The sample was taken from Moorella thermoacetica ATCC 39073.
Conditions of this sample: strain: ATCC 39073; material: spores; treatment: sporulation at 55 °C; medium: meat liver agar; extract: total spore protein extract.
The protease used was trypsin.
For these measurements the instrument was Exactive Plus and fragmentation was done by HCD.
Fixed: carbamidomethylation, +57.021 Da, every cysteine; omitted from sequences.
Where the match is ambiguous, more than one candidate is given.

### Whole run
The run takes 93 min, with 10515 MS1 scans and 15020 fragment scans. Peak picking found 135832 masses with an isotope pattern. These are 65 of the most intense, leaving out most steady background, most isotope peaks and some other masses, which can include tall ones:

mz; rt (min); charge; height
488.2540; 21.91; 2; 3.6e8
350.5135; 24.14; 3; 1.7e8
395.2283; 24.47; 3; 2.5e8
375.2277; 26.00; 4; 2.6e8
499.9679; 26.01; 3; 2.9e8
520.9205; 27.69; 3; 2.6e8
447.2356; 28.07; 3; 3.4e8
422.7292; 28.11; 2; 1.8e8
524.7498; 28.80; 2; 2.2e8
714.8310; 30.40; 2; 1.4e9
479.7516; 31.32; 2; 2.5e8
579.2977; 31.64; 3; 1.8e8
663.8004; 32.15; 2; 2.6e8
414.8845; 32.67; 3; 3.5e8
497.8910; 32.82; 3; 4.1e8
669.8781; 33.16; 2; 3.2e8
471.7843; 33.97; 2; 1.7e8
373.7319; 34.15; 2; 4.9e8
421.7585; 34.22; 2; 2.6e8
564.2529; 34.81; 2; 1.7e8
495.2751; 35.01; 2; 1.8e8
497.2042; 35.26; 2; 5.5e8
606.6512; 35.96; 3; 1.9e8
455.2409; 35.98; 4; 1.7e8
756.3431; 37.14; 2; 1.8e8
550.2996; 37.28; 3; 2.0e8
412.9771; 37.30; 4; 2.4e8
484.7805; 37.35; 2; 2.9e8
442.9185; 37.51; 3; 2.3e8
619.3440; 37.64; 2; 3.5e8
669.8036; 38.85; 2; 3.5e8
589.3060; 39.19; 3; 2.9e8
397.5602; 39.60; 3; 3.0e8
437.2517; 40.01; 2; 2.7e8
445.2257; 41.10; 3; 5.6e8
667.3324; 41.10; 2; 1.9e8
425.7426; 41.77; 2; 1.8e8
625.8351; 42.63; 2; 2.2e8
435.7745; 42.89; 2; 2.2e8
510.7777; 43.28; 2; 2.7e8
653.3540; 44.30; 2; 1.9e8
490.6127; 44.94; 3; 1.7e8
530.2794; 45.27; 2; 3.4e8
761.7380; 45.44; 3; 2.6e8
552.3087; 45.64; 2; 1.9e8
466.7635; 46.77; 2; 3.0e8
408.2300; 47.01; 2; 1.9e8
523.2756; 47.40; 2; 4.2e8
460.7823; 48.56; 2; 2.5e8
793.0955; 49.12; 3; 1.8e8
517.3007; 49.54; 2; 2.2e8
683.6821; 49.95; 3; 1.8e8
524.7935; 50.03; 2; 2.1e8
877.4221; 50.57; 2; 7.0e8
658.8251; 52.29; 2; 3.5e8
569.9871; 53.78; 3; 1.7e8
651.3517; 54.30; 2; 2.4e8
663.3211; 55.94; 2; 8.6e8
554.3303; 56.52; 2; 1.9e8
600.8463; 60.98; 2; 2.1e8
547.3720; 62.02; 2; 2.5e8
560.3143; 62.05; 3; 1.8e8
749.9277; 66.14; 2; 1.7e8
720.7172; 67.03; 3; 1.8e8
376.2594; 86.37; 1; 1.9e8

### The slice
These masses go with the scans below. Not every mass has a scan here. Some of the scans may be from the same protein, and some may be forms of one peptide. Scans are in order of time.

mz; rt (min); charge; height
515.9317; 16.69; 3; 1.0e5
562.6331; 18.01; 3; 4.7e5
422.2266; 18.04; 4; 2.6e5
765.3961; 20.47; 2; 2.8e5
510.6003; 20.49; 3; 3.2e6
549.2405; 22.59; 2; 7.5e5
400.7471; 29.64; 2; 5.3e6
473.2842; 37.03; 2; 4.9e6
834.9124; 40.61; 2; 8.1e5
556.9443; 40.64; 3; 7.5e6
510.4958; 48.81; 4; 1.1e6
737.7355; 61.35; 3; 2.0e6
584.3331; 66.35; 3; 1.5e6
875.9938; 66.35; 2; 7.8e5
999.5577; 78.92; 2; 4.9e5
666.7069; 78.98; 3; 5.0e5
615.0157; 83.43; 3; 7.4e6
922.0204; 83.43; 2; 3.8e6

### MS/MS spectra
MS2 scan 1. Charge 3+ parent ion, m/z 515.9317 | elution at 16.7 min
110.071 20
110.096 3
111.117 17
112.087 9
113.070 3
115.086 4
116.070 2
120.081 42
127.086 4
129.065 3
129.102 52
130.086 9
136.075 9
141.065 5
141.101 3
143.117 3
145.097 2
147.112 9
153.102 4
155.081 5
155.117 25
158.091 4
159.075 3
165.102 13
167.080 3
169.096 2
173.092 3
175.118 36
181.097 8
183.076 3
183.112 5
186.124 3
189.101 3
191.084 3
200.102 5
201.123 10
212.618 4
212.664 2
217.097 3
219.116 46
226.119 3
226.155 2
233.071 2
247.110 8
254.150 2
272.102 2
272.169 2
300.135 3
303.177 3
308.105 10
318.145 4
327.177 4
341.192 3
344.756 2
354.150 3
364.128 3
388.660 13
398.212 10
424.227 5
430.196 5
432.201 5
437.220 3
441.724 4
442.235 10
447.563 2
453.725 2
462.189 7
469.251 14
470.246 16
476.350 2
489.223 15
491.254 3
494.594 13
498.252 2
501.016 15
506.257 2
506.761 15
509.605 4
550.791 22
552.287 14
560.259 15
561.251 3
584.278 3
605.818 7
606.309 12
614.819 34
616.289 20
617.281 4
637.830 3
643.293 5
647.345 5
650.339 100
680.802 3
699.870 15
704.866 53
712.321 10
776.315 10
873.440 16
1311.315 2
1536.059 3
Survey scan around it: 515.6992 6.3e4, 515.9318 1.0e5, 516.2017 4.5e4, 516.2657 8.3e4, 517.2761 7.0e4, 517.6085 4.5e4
Candidate: M(ox)VAQARPEGVTNTR (secure)
From: Asp/Glu racemase (Moth_0208, Q2RLZ6)
Peak assignments:
- 112.087: imm. R-NH3
- 158.091: y1-NH3
- 175.118: y1
- 183.112: b2-CH4SO
- 219.116: a2
- 247.110: b2
- 254.150: b3-CH4SO
- 300.135: b3-H2O
- 318.145: b3
- 437.220: y8^2
- 491.254: y4
- 494.594: p-CH4SO^3
- 506.761: y9-NH3^2
- 550.791: y10^2
- 605.818: y11-H2O^2
- 606.309: y11-NH3^2
- 614.819: y11^2
- 647.345: y6
- 650.339: y12^2
- 699.870: y13^2
- 873.440: y8

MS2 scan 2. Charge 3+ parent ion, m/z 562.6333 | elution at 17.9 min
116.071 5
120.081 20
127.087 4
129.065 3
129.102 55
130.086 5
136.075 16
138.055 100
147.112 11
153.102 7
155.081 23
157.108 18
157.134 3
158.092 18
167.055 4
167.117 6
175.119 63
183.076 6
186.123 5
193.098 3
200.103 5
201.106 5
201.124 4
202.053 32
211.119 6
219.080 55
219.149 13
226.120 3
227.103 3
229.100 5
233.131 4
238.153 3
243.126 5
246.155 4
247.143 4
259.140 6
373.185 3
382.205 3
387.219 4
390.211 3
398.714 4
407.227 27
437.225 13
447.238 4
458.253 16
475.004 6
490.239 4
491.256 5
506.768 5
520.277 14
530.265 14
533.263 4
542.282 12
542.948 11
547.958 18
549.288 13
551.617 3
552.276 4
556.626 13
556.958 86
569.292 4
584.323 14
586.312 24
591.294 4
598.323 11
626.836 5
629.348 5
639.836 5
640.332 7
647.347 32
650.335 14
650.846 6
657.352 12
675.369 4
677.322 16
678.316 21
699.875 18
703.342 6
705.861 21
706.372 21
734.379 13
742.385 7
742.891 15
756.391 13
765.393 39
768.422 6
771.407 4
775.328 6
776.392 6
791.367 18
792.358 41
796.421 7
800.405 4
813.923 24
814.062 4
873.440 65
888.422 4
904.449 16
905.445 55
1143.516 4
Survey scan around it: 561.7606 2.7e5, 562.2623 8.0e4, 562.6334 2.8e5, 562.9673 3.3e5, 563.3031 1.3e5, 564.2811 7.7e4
Compared with scan 1, the neutral mass is about 140.10 Da heavier. The peaks in common include that scan's y1, y4, y6, y8, y8^2, y12^2 and y13^2. Moved by the same mass: that scan's b2 to 387.219 (b3 here), b3 to 458.253 (b4 here).
Candidate: RMVAQARPEGVTNTR (secure)
From: Asp/Glu racemase (Moth_0208, Q2RLZ6)
Peak assignments:
- 157.108: y1-H2O
- 158.092: y1-NH3
- 175.119: y1
- 200.103: AQ internal
- 201.124: VT internal
- 227.103: PE internal
- 259.140: y2-NH3
- 373.185: y3-NH3
- 387.219: b3
- 390.211: y3
- 398.714: b7-NH3^2
- 407.227: b7^2
- 437.225: y8^2
- 447.238: b8-NH3^2
- 458.253: b4
- 491.256: y4
- 506.768: y9-NH3^2
- 520.277: b9^2
- 542.282: y10-NH3^2
- 556.626: p-H2O^3
- 556.958: p-NH3^3
- 569.292: b5-NH3
- 586.312: b5
- 598.323: b11^2
- 639.836: b12-H2O^2
- 640.332: b6-NH3
- 647.347: y6
- 650.335: y12^2
- 657.352: b6
- 699.875: y13^2
- 705.861: b13^2
- 756.391: b14^2
- 765.393: y14^2
- 776.392: y7
- 796.421: b7-NH3
- 873.440: y8

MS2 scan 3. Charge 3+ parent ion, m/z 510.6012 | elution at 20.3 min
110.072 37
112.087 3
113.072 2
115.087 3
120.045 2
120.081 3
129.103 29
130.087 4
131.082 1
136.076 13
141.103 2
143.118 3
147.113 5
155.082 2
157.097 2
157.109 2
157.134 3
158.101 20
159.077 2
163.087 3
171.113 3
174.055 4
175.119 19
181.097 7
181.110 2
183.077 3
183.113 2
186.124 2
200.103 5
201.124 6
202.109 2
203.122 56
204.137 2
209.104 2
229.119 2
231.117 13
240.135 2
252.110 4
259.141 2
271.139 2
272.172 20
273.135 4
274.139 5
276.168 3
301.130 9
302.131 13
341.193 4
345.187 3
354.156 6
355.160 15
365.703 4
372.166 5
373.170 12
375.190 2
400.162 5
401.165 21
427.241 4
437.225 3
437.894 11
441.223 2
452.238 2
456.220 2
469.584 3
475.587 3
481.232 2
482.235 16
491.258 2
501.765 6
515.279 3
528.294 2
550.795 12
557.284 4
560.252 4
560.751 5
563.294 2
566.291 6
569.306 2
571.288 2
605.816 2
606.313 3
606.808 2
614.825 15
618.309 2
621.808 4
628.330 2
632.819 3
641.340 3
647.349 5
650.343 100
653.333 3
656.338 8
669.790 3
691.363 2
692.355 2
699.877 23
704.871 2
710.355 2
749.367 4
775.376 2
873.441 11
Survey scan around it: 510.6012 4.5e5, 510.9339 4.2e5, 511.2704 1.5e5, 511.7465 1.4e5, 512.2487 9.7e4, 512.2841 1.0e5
Compared with scan 1, this peptide measures about 15.99 Da lighter. Recurring here: scan 1's y4, y6, y8, y8^2, y10^2, y11^2, y12^2 and y13^2. Moved by the same mass: scan 1's b2 to 231.117.
Candidate: MVAQARPEGVTNTR (secure)
From: Asp/Glu racemase (Moth_0208, Q2RLZ6)
Peak assignments:
- 112.087: imm. R-NH3
- 157.109: y1-H2O
- 175.119: y1
- 203.122: a2
- 231.117: b2
- 259.141: y2-NH3
- 271.139: AQA internal
- 276.168: y2
- 427.241: AQAR internal
- 437.225: y8^2
- 491.258: y4
- 515.279: y9^2
- 550.795: y10^2
- 605.816: y11-H2O^2
- 606.313: y11-NH3^2
- 614.825: y11^2
- 641.340: y12-H2O^2
- 647.349: y6
- 650.343: y12^2
- 691.363: y13-NH3^2
- 699.877: y13^2
- 873.441: y8

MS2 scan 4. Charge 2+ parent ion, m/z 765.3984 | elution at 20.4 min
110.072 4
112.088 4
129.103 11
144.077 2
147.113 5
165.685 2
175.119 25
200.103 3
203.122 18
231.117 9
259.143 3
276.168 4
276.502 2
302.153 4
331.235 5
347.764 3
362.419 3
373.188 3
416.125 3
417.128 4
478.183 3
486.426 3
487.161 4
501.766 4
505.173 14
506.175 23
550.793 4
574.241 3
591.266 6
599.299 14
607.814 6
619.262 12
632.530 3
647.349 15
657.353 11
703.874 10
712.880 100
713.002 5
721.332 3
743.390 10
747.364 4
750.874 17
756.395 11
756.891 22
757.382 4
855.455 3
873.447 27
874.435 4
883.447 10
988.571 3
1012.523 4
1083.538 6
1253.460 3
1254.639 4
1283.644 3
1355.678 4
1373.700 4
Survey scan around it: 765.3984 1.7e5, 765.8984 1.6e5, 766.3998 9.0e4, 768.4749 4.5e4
The same neutral mass as scan 3, in a different charge state and at about the same time. Recurring here: scan 3's b2, y1, y2, y6, y8 and y10^2.
Candidate: MVAQARPEGVTNTR (secure)
From: Asp/Glu racemase (Moth_0208, Q2RLZ6)
Peak assignments:
- 112.088: imm. R-NH3
- 175.119: y1
- 203.122: a2
- 231.117: b2
- 259.143: y2-NH3
- 276.168: y2
- 302.153: b3
- 373.188: y3-NH3
- 550.793: y10^2
- 647.349: y6
- 657.353: b6
- 756.395: p-H2O^2
- 756.891: p-NH3^2
- 855.455: a8
- 873.447: y8
- 883.447: b8
- 1012.523: y9-NH3
- 1254.639: b12
- 1355.678: b13

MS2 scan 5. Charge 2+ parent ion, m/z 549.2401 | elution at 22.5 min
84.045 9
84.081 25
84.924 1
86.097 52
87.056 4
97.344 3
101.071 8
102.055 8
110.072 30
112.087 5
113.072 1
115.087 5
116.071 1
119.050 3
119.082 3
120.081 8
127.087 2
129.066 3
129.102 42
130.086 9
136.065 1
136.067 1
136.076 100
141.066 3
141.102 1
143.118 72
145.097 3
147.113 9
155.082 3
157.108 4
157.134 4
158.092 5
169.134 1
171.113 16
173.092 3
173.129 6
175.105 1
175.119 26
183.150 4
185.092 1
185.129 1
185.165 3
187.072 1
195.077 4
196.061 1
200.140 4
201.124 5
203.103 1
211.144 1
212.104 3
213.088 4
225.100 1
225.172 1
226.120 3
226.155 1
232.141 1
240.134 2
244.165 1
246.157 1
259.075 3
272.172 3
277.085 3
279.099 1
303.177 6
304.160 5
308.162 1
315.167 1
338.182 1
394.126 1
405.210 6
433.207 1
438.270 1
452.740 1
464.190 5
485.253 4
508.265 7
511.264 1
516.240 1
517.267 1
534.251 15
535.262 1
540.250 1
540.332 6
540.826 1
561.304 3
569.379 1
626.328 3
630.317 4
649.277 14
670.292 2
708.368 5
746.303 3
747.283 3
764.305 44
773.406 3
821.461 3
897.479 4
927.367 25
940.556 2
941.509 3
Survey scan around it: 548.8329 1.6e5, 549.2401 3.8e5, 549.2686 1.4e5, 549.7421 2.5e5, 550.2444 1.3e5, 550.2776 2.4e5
Candidate: GIYDDETER (secure)
From: Asp/Glu racemase (Moth_0208, Q2RLZ6)
Peak assignments:
- 84.045: imm. E-H2O
- 86.097: imm. L/I
- 102.055: imm. E
- 112.087: imm. R-NH3
- 136.076: imm. Y
- 143.118: a2
- 157.108: y1-H2O
- 158.092: y1-NH3
- 171.113: b2
- 175.119: y1
- 279.099: YD internal
- 304.160: y2
- 394.126: YDD internal
- 405.210: y3
- 464.190: y7^2
- 516.240: y4-H2O
- 534.251: y4
- 649.277: y5
- 746.303: y6-H2O
- 747.283: y6-NH3
- 764.305: y6
- 927.367: y7

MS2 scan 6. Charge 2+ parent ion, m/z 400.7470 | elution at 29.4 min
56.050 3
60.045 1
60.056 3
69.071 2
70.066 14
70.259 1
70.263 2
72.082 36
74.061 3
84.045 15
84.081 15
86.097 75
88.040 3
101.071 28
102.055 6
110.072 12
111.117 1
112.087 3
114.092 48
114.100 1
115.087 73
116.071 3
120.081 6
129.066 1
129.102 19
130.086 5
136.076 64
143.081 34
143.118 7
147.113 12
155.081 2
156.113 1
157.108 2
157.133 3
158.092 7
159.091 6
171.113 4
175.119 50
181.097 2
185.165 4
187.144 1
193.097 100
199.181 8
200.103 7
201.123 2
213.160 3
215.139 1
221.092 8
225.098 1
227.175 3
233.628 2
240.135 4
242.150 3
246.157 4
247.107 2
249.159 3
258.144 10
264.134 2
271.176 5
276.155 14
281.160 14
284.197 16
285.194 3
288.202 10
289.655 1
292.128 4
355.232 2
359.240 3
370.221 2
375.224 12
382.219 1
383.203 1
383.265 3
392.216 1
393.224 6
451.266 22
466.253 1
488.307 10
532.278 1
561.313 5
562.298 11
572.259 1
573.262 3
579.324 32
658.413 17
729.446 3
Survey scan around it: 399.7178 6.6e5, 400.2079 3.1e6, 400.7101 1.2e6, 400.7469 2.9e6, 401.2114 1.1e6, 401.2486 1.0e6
Candidate: AAGLLVEK (secure)
From: Asp/Glu racemase (Moth_0208, Q2RLZ6)
Peak assignments:
- 72.082: imm. V
- 84.045: imm. E-H2O
- 84.081: imm. K-NH3
- 86.097: imm. L/I
- 102.055: imm. E
- 115.087: a2
- 129.102: y1-H2O
- 130.086: y1-NH3
- 143.081: b2
- 147.113: y1
- 200.103: b3
- 242.150: AGL internal
- 258.144: y2-H2O
- 276.155: y2
- 284.197: GLL internal
- 355.232: AGLL internal
- 375.224: y3
- 383.265: GLLV internal
- 488.307: y4
- 658.413: y6
- 729.446: y7

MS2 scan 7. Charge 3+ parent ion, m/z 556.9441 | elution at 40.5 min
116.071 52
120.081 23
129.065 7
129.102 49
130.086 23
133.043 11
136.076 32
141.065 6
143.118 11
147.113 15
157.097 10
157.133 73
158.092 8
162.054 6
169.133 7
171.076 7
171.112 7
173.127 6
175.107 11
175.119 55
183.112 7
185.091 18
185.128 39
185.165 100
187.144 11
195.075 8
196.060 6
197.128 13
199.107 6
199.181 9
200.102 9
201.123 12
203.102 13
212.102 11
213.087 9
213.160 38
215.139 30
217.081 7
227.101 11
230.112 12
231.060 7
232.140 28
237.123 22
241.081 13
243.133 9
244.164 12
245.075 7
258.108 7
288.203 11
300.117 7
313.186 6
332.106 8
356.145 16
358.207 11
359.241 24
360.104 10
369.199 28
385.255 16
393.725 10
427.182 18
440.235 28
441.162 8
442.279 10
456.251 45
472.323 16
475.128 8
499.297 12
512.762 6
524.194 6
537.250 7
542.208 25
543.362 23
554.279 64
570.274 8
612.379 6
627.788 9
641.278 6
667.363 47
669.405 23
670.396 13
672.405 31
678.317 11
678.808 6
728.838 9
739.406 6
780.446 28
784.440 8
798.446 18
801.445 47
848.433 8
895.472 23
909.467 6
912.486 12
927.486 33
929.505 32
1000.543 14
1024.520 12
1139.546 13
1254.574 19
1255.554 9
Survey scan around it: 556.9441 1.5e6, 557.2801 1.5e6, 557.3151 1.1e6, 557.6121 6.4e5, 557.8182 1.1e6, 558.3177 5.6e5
Candidate: VLTTDDEDLLNAHGR (secure)
From: Asp/Glu racemase (Moth_0208, Q2RLZ6)
Peak assignments:
- 158.092: y1-NH3
- 175.119: y1
- 185.165: a2
- 213.160: b2
- 232.140: y2
- 332.106: TDD internal
- 360.104: DDE internal
- 369.199: y3
- 440.235: y4
- 475.128: DDED internal
- 512.762: y9^2
- 537.250: y5-NH3
- 554.279: y5
- 570.274: y10^2
- 627.788: y11^2
- 667.363: y6
- 678.317: y12^2
- 728.838: y13^2
- 780.446: y7
- 895.472: y8
- 1024.520: y9
- 1139.546: y10
- 1254.574: y11
Further peaks fit a co-eluting peptide: AIEEGLNPIR, 2+, precursor 556.31. Ions: b2 185.128, y2 288.203, y3 385.255, y4 499.297, y5 612.379, y6 669.405, y7 798.446, y8 927.486

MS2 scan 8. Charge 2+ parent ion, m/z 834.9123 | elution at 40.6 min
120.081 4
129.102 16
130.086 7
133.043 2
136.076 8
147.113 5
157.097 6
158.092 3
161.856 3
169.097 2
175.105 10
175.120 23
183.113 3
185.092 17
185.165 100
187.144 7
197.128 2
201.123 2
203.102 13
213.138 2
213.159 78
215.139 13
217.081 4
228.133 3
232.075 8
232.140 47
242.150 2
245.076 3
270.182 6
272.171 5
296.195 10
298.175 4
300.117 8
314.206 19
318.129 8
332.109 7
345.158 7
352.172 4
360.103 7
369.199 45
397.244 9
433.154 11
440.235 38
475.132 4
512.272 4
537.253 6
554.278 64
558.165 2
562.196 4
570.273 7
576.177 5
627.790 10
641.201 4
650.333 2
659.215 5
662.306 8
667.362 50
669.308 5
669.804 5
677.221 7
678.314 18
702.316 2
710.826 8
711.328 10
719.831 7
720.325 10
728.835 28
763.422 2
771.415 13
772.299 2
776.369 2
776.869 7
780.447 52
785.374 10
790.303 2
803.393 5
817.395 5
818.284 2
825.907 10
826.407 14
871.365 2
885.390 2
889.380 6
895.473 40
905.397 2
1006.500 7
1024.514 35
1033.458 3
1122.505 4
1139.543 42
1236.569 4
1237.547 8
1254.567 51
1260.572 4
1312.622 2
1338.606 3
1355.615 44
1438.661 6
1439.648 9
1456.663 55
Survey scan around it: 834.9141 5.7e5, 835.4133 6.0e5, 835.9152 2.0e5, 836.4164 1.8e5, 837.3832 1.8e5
The same neutral mass as scan 7, in a different charge state and at about the same time. Recurring here: that scan's y8, y9, y10, y10^2, y11, y11^2, y12^2 and y13^2.
Candidate: VLTTDDEDLLNAHGR (secure)
From: Asp/Glu racemase (Moth_0208, Q2RLZ6)
Peak assignments:
- 158.092: y1-NH3
- 175.120: y1
- 185.092: TT-H2O internal
- 185.165: a2
- 187.144: LT-CO internal
- 197.128: LT-H2O internal
- 203.102: TT internal
- 213.159: b2
- 215.139: LT internal
- 217.081: TD internal
- 228.133: LN internal
- 232.140: y2
- 245.076: DE internal
- 296.195: b3-H2O
- 300.117: TTD-H2O internal
- 314.206: b3
- 318.129: TTD internal
- 332.109: TDD internal
- 352.172: y3-NH3
- 360.103: DDE internal
- 369.199: y3
- 397.244: b4-H2O
- 433.154: TTDD internal
- 440.235: y4
- 475.132: DDED internal
- 512.272: b5-H2O
- 537.253: y5-NH3
- 554.278: y5
- 570.273: y10^2
- 627.790: y11^2
- 650.333: y6-NH3
- 667.362: y6
- 669.308: y12-H2O^2
- 669.804: y12-NH3^2
- 678.314: y12^2
- 710.826: b13-NH3^2
- 711.328: b13-NH3^2 13C
- 719.831: y13-H2O^2
- 720.325: y13-NH3^2
- 728.835: y13^2
- 763.422: y7-NH3
- 776.369: y14-H2O^2
- 776.869: y14-NH3^2
- 780.447: y7
- 785.374: y14^2
- 825.907: p-H2O^2
- 826.407: p-H2O^2 13C
- 871.365: b8-H2O
- 889.380: b8
- 895.473: y8
- 1006.500: y9-H2O
- 1024.514: y9
- 1122.505: y10-NH3
- 1139.543: y10
- 1236.569: y11-H2O
- 1237.547: y11-NH3
- 1254.567: y11
- 1355.615: y12
- 1438.661: y13-H2O
- 1439.648: y13-NH3
- 1456.663: y13

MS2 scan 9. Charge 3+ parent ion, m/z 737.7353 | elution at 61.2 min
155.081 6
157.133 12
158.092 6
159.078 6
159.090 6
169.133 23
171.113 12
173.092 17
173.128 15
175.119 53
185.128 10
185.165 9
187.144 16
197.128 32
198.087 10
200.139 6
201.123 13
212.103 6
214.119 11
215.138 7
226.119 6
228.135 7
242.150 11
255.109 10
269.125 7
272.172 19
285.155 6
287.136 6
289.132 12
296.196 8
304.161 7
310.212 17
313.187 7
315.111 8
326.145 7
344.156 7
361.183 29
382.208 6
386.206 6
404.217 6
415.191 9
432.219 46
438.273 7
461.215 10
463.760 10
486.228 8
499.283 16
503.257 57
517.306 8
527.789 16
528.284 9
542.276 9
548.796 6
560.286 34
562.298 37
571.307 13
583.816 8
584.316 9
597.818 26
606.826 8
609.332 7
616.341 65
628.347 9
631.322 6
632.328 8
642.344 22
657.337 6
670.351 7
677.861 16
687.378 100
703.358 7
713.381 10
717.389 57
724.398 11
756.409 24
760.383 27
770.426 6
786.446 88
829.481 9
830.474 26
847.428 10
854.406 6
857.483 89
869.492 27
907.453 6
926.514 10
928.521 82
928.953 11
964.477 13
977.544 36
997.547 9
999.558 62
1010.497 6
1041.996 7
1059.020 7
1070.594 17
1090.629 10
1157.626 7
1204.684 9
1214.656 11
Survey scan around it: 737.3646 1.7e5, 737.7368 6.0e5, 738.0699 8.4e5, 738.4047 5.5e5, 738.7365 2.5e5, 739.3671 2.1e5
Candidate: ATCKVPVIGAGSAAAAVALAAGER (secure)
From: Asp/Glu racemase (Moth_0208, Q2RLZ6)
Peak assignments:
- 155.081: b2-H2O
- 157.133: AL-CO internal
- 158.092: y1-NH3
- 159.078: SA internal
- 169.133: VP-CO internal
- 171.113: IG internal
- 173.092: b2
- 175.119: y1
- 185.128: AL internal
- 197.128: VP internal
- 214.119: AAA internal
- 242.150: IGA internal
- 285.155: AAAA internal
- 287.136: y2-NH3
- 289.132: CK internal
- 296.196: VPV internal
- 304.161: y2
- 310.212: PVI internal
- 313.187: AAAV internal
- 315.111: b3-H2O
- 344.156: y3-NH3
- 361.183: y3
- 415.191: y4-NH3
- 432.219: y4
- 438.273: PVIGA internal
- 461.215: b4
- 463.760: b9^2
- 486.228: y5-NH3
- 499.283: b10^2
- 503.257: y5
- 527.789: b11^2
- 542.276: b5-H2O
- 560.286: b5
- 562.298: b12-H2O^2
- 571.307: b12^2
- 597.818: b13-H2O^2
- 606.826: b13^2
- 616.341: y6
- 642.344: b14^2
- 657.337: b6
- 670.351: y7-NH3
- 677.861: b15^2
- 687.378: y7
- 713.381: b16^2
- 756.409: b7
- 786.446: y8
- 857.483: y9
- 869.492: b8
- 926.514: b9
- 928.521: y10
- 997.547: b10
- 999.558: y11
- 1070.594: y12
- 1157.626: y13
- 1214.656: y14

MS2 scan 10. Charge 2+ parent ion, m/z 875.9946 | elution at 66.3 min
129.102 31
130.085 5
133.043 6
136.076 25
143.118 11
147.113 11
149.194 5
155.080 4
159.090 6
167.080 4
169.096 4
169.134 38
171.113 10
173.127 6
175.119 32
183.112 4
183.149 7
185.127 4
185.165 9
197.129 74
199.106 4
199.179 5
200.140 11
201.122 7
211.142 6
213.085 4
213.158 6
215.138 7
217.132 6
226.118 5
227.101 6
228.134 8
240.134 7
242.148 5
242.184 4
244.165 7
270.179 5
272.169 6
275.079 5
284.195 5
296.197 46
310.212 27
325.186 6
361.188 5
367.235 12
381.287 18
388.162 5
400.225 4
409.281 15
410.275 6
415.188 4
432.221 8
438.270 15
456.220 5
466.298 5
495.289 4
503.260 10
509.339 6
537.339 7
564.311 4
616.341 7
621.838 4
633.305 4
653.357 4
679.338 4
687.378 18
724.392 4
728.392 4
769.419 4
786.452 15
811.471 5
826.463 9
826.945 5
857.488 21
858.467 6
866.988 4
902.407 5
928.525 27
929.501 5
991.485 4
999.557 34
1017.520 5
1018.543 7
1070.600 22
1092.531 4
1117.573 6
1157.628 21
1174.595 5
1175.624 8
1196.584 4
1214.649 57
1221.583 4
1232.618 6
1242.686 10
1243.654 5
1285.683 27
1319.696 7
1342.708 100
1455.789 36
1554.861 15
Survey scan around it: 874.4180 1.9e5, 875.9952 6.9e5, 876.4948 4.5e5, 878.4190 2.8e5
Relative to scan 9, this peptide measures about 460.21 Da lighter. The peaks in common include that scan's y7, y8, y9, y10, y11, y12, y13 and y14. Shifted by that mass: scan 9's b6 to 197.129 (b2 here), b7 to 296.197 (b3 here), b8 to 409.281 (b4 here), b9 to 466.298 (b5 here), b10 to 537.339 (b6 here).
Candidate: VPVIGAGSAAAAVALAAGER (secure)
From: Asp/Glu racemase (Moth_0208, Q2RLZ6)
Peak assignments:
- 143.118: IG-CO internal
- 169.134: a2
- 171.113: IG internal
- 175.119: y1
- 185.127: AL internal
- 185.165: VI-CO internal
- 197.129: b2
- 213.158: VI internal
- 242.148: IGA internal
- 270.179: VIG internal
- 284.195: VAL internal
- 296.197: b3
- 310.212: PVI internal
- 367.235: PVIG internal
- 381.287: a4
- 409.281: b4
- 432.221: y4
- 438.270: PVIGA internal
- 466.298: b5
- 495.289: PVIGAG internal
- 503.260: y5
- 537.339: b6
- 616.341: y6
- 687.378: y7
- 728.392: y17^2
- 769.419: y8-NH3
- 786.452: y8
- 826.463: y19^2
- 857.488: y9
- 866.988: p-H2O^2
- 928.525: y10
- 999.557: y11
- 1070.600: y12
- 1157.628: y13
- 1214.649: y14
- 1285.683: y15
- 1342.708: y16
- 1455.789: y17
- 1554.861: y18

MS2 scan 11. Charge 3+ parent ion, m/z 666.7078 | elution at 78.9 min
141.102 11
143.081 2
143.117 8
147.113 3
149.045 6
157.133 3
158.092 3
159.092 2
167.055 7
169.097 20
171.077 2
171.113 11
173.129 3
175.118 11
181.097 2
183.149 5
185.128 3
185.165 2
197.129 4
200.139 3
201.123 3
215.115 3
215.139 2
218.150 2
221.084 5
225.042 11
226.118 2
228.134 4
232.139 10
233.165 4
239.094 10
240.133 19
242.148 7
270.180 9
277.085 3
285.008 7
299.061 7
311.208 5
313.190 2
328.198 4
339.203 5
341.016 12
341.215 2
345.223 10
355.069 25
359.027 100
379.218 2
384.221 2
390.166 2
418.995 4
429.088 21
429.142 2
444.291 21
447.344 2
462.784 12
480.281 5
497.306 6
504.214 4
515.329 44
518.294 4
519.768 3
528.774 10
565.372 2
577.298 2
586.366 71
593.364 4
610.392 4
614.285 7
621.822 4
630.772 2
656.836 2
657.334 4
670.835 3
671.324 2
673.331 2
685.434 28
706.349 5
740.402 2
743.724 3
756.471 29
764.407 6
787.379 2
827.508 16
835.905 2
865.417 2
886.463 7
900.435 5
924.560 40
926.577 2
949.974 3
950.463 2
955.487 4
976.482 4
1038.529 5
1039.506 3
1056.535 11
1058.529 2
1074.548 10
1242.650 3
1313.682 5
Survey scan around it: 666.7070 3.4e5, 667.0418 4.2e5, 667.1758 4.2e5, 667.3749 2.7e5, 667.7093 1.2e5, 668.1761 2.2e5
Candidate: IGVLNLM(ox)ESTPAAVAAVLGR (secure)
From: Asp/Glu racemase (Moth_0208, Q2RLZ6)
Peak assignments:
- 141.102: PA-CO internal
- 143.081: AA internal
- 143.117: a2
- 158.092: y1-NH3
- 169.097: PA internal
- 171.113: b2
- 175.118: y1
- 200.139: LN-CO internal
- 215.115: y2-NH3
- 228.134: LN internal
- 232.139: y2
- 240.133: PAA internal
- 242.148: AAV internal
- 270.180: b3
- 277.085: M(ox)E internal
- 328.198: y3-NH3
- 339.203: PAAV internal
- 341.215: LNL internal
- 345.223: y3
- 384.221: GVLN internal
- 390.166: LM(ox)E internal
- 444.291: y4
- 462.784: y10^2
- 480.281: b5-NH3
- 497.306: b5
- 504.214: NLM(ox)E internal
- 515.329: y5
- 586.366: y6
- 593.364: b6-NH3
- 610.392: b6
- 685.434: y7
- 740.402: b7-NH3
- 756.471: y8
- 827.508: y9
- 886.463: b8
- 924.560: y10
- 955.487: b9-H2O
- 1056.535: b10-H2O
- 1074.548: b10
- 1313.682: b13

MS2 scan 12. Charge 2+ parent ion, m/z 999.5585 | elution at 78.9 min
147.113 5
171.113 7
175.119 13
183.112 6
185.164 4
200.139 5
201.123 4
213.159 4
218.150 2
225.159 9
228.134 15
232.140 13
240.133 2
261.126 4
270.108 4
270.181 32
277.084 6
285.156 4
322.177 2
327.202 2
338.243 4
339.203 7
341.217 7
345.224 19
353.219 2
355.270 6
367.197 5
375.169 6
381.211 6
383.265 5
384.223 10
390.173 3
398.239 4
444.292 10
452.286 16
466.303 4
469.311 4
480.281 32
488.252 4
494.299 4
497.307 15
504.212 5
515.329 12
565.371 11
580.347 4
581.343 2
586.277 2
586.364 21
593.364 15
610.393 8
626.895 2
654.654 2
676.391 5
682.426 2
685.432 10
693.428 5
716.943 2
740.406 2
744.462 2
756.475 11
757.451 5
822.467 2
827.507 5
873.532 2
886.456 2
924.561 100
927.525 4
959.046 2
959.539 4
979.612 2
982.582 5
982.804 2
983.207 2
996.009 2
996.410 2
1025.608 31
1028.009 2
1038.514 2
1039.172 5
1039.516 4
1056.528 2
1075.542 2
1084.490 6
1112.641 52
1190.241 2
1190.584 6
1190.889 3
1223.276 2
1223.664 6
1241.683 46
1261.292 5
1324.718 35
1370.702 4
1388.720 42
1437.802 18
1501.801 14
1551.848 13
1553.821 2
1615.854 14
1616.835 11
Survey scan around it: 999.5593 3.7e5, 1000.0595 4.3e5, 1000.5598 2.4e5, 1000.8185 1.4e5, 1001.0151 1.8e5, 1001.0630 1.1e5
Same neutral mass as scan 11, in a different charge state and at about the same time. Shared peaks include scan 11's y3, y4, y5, y6, y7, y8, y9 and y10.
Candidate: IGVLNLM(ox)ESTPAAVAAVLGR (secure)
From: Asp/Glu racemase (Moth_0208, Q2RLZ6)
Peak assignments:
- 171.113: b2
- 175.119: y1
- 185.164: VL-CO internal
- 200.139: LN-CO internal
- 213.159: VL internal
- 228.134: LN internal
- 232.140: y2
- 240.133: PAA internal
- 261.126: LM(ox) internal
- 270.181: b3
- 277.084: M(ox)E internal
- 327.202: VLN internal
- 339.203: PAAV internal
- 341.217: LNL internal
- 345.224: y3
- 355.270: a4
- 375.169: NLM(ox) internal
- 383.265: b4
- 384.223: GVLN internal
- 444.292: y4
- 469.311: a5
- 480.281: b5-NH3
- 488.252: LNLM(ox) internal
- 497.307: b5
- 504.212: NLM(ox)E internal
- 515.329: y5
- 586.364: y6
- 593.364: b6-NH3
- 610.393: b6
- 685.432: y7
- 693.428: b7-CH4SO
- 740.406: b7-NH3
- 756.475: y8
- 822.467: b8-CH4SO
- 827.507: y9
- 924.561: y10
- 1025.608: y11
- 1056.528: b10-H2O
- 1112.641: y12
- 1223.664: y13-H2O
- 1241.683: y13
- 1324.718: y14-CH4SO
- 1370.702: y14-H2O
- 1388.720: y14
- 1437.802: y15-CH4SO
- 1501.801: y15
- 1551.848: y16-CH4SO
- 1615.854: y16

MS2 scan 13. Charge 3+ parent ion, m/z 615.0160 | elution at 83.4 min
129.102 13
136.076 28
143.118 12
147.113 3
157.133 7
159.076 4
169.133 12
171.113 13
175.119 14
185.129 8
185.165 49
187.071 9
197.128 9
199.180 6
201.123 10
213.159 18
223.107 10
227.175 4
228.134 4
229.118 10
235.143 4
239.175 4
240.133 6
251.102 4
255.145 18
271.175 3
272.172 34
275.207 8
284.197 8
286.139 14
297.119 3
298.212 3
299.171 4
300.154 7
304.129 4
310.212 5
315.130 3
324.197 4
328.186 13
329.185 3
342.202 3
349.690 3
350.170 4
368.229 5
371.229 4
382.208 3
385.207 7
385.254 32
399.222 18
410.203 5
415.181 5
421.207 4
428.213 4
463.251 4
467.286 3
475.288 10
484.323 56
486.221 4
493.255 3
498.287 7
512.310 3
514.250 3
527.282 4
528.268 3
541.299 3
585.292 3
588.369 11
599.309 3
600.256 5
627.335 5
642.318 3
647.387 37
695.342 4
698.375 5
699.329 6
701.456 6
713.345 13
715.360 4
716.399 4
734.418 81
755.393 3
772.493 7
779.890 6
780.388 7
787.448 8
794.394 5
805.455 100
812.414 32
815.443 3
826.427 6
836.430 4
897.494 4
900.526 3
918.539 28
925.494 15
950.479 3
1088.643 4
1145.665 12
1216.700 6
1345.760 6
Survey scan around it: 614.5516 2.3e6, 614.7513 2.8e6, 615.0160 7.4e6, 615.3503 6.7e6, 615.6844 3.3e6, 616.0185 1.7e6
Candidate: VIDAVEAGGLIASYVLPR (secure)
From: Asp/Glu racemase (Moth_0208, Q2RLZ6)
Peak assignments:
- 136.076: imm. Y
- 143.118: AV-CO internal
- 157.133: IA-CO internal
- 159.076: AS internal
- 171.113: AV internal
- 175.119: y1
- 185.129: IA internal
- 185.165: a2
- 187.071: DA internal
- 199.180: LI-CO internal
- 201.123: ID-CO internal
- 213.159: b2
- 223.107: SY-CO internal
- 227.175: LI internal
- 228.134: GGL internal
- 229.118: ID internal
- 251.102: SY internal
- 255.145: y2-NH3
- 272.172: y2
- 284.197: GLI internal
- 286.139: DAV internal
- 298.212: LIA internal
- 299.171: AGGL internal
- 300.154: IDA internal
- 310.212: VLP internal
- 315.130: EAGG internal
- 324.197: y5^2
- 328.186: b3
- 350.170: SYV internal
- 368.229: y3-NH3
- 371.229: a4
- 385.254: y3
- 399.222: b4
- 415.181: DAVE internal
- 421.207: ASYV internal
- 484.323: y4
- 498.287: b5
- 627.335: b6
- 647.387: y5
- 698.375: b7
- 734.418: y6
- 755.393: b8
- 787.448: y7-H2O
- 805.455: y7
- 812.414: b9
- 900.526: y8-H2O
- 918.539: y8
- 925.494: b10
- 1088.643: y10
- 1145.665: y11
- 1216.700: y12

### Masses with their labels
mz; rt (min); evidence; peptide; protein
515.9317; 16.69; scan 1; M(ox)VAQARPEGVTNTR; Asp/Glu racemase (Q2RLZ6)
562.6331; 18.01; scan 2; RMVAQARPEGVTNTR; Asp/Glu racemase (Q2RLZ6)
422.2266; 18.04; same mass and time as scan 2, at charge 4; RMVAQARPEGVTNTR; Asp/Glu racemase (Q2RLZ6)
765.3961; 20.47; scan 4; MVAQARPEGVTNTR; Asp/Glu racemase (Q2RLZ6)
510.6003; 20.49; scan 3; MVAQARPEGVTNTR; Asp/Glu racemase (Q2RLZ6)
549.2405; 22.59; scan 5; GIYDDETER; Asp/Glu racemase (Q2RLZ6)
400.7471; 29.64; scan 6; AAGLLVEK; Asp/Glu racemase (Q2RLZ6)
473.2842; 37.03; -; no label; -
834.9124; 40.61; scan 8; VLTTDDEDLLNAHGR; Asp/Glu racemase (Q2RLZ6)
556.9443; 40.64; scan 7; VLTTDDEDLLNAHGR; Asp/Glu racemase (Q2RLZ6)
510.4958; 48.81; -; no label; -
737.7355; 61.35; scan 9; ATCKVPVIGAGSAAAAVALAAGER; Asp/Glu racemase (Q2RLZ6)
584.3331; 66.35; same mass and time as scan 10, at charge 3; VPVIGAGSAAAAVALAAGER; Asp/Glu racemase (Q2RLZ6)
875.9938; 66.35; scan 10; VPVIGAGSAAAAVALAAGER; Asp/Glu racemase (Q2RLZ6)
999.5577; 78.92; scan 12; IGVLNLM(ox)ESTPAAVAAVLGR; Asp/Glu racemase (Q2RLZ6)
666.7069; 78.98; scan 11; IGVLNLM(ox)ESTPAAVAAVLGR; Asp/Glu racemase (Q2RLZ6)
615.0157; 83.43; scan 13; VIDAVEAGGLIASYVLPR; Asp/Glu racemase (Q2RLZ6)
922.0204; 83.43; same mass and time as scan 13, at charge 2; VIDAVEAGGLIASYVLPR; Asp/Glu racemase (Q2RLZ6)

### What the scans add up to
- Scans 1, 2, 3, 4, 5, 6, 7, 8, 9, 10, 11, 12 and 13: 9 peptides of Asp/Glu racemase (Moth_0208, Q2RLZ6). These scans cover residues 7-21, 42-50, 86-144, 158-165 and 194-211 of its 211 residues.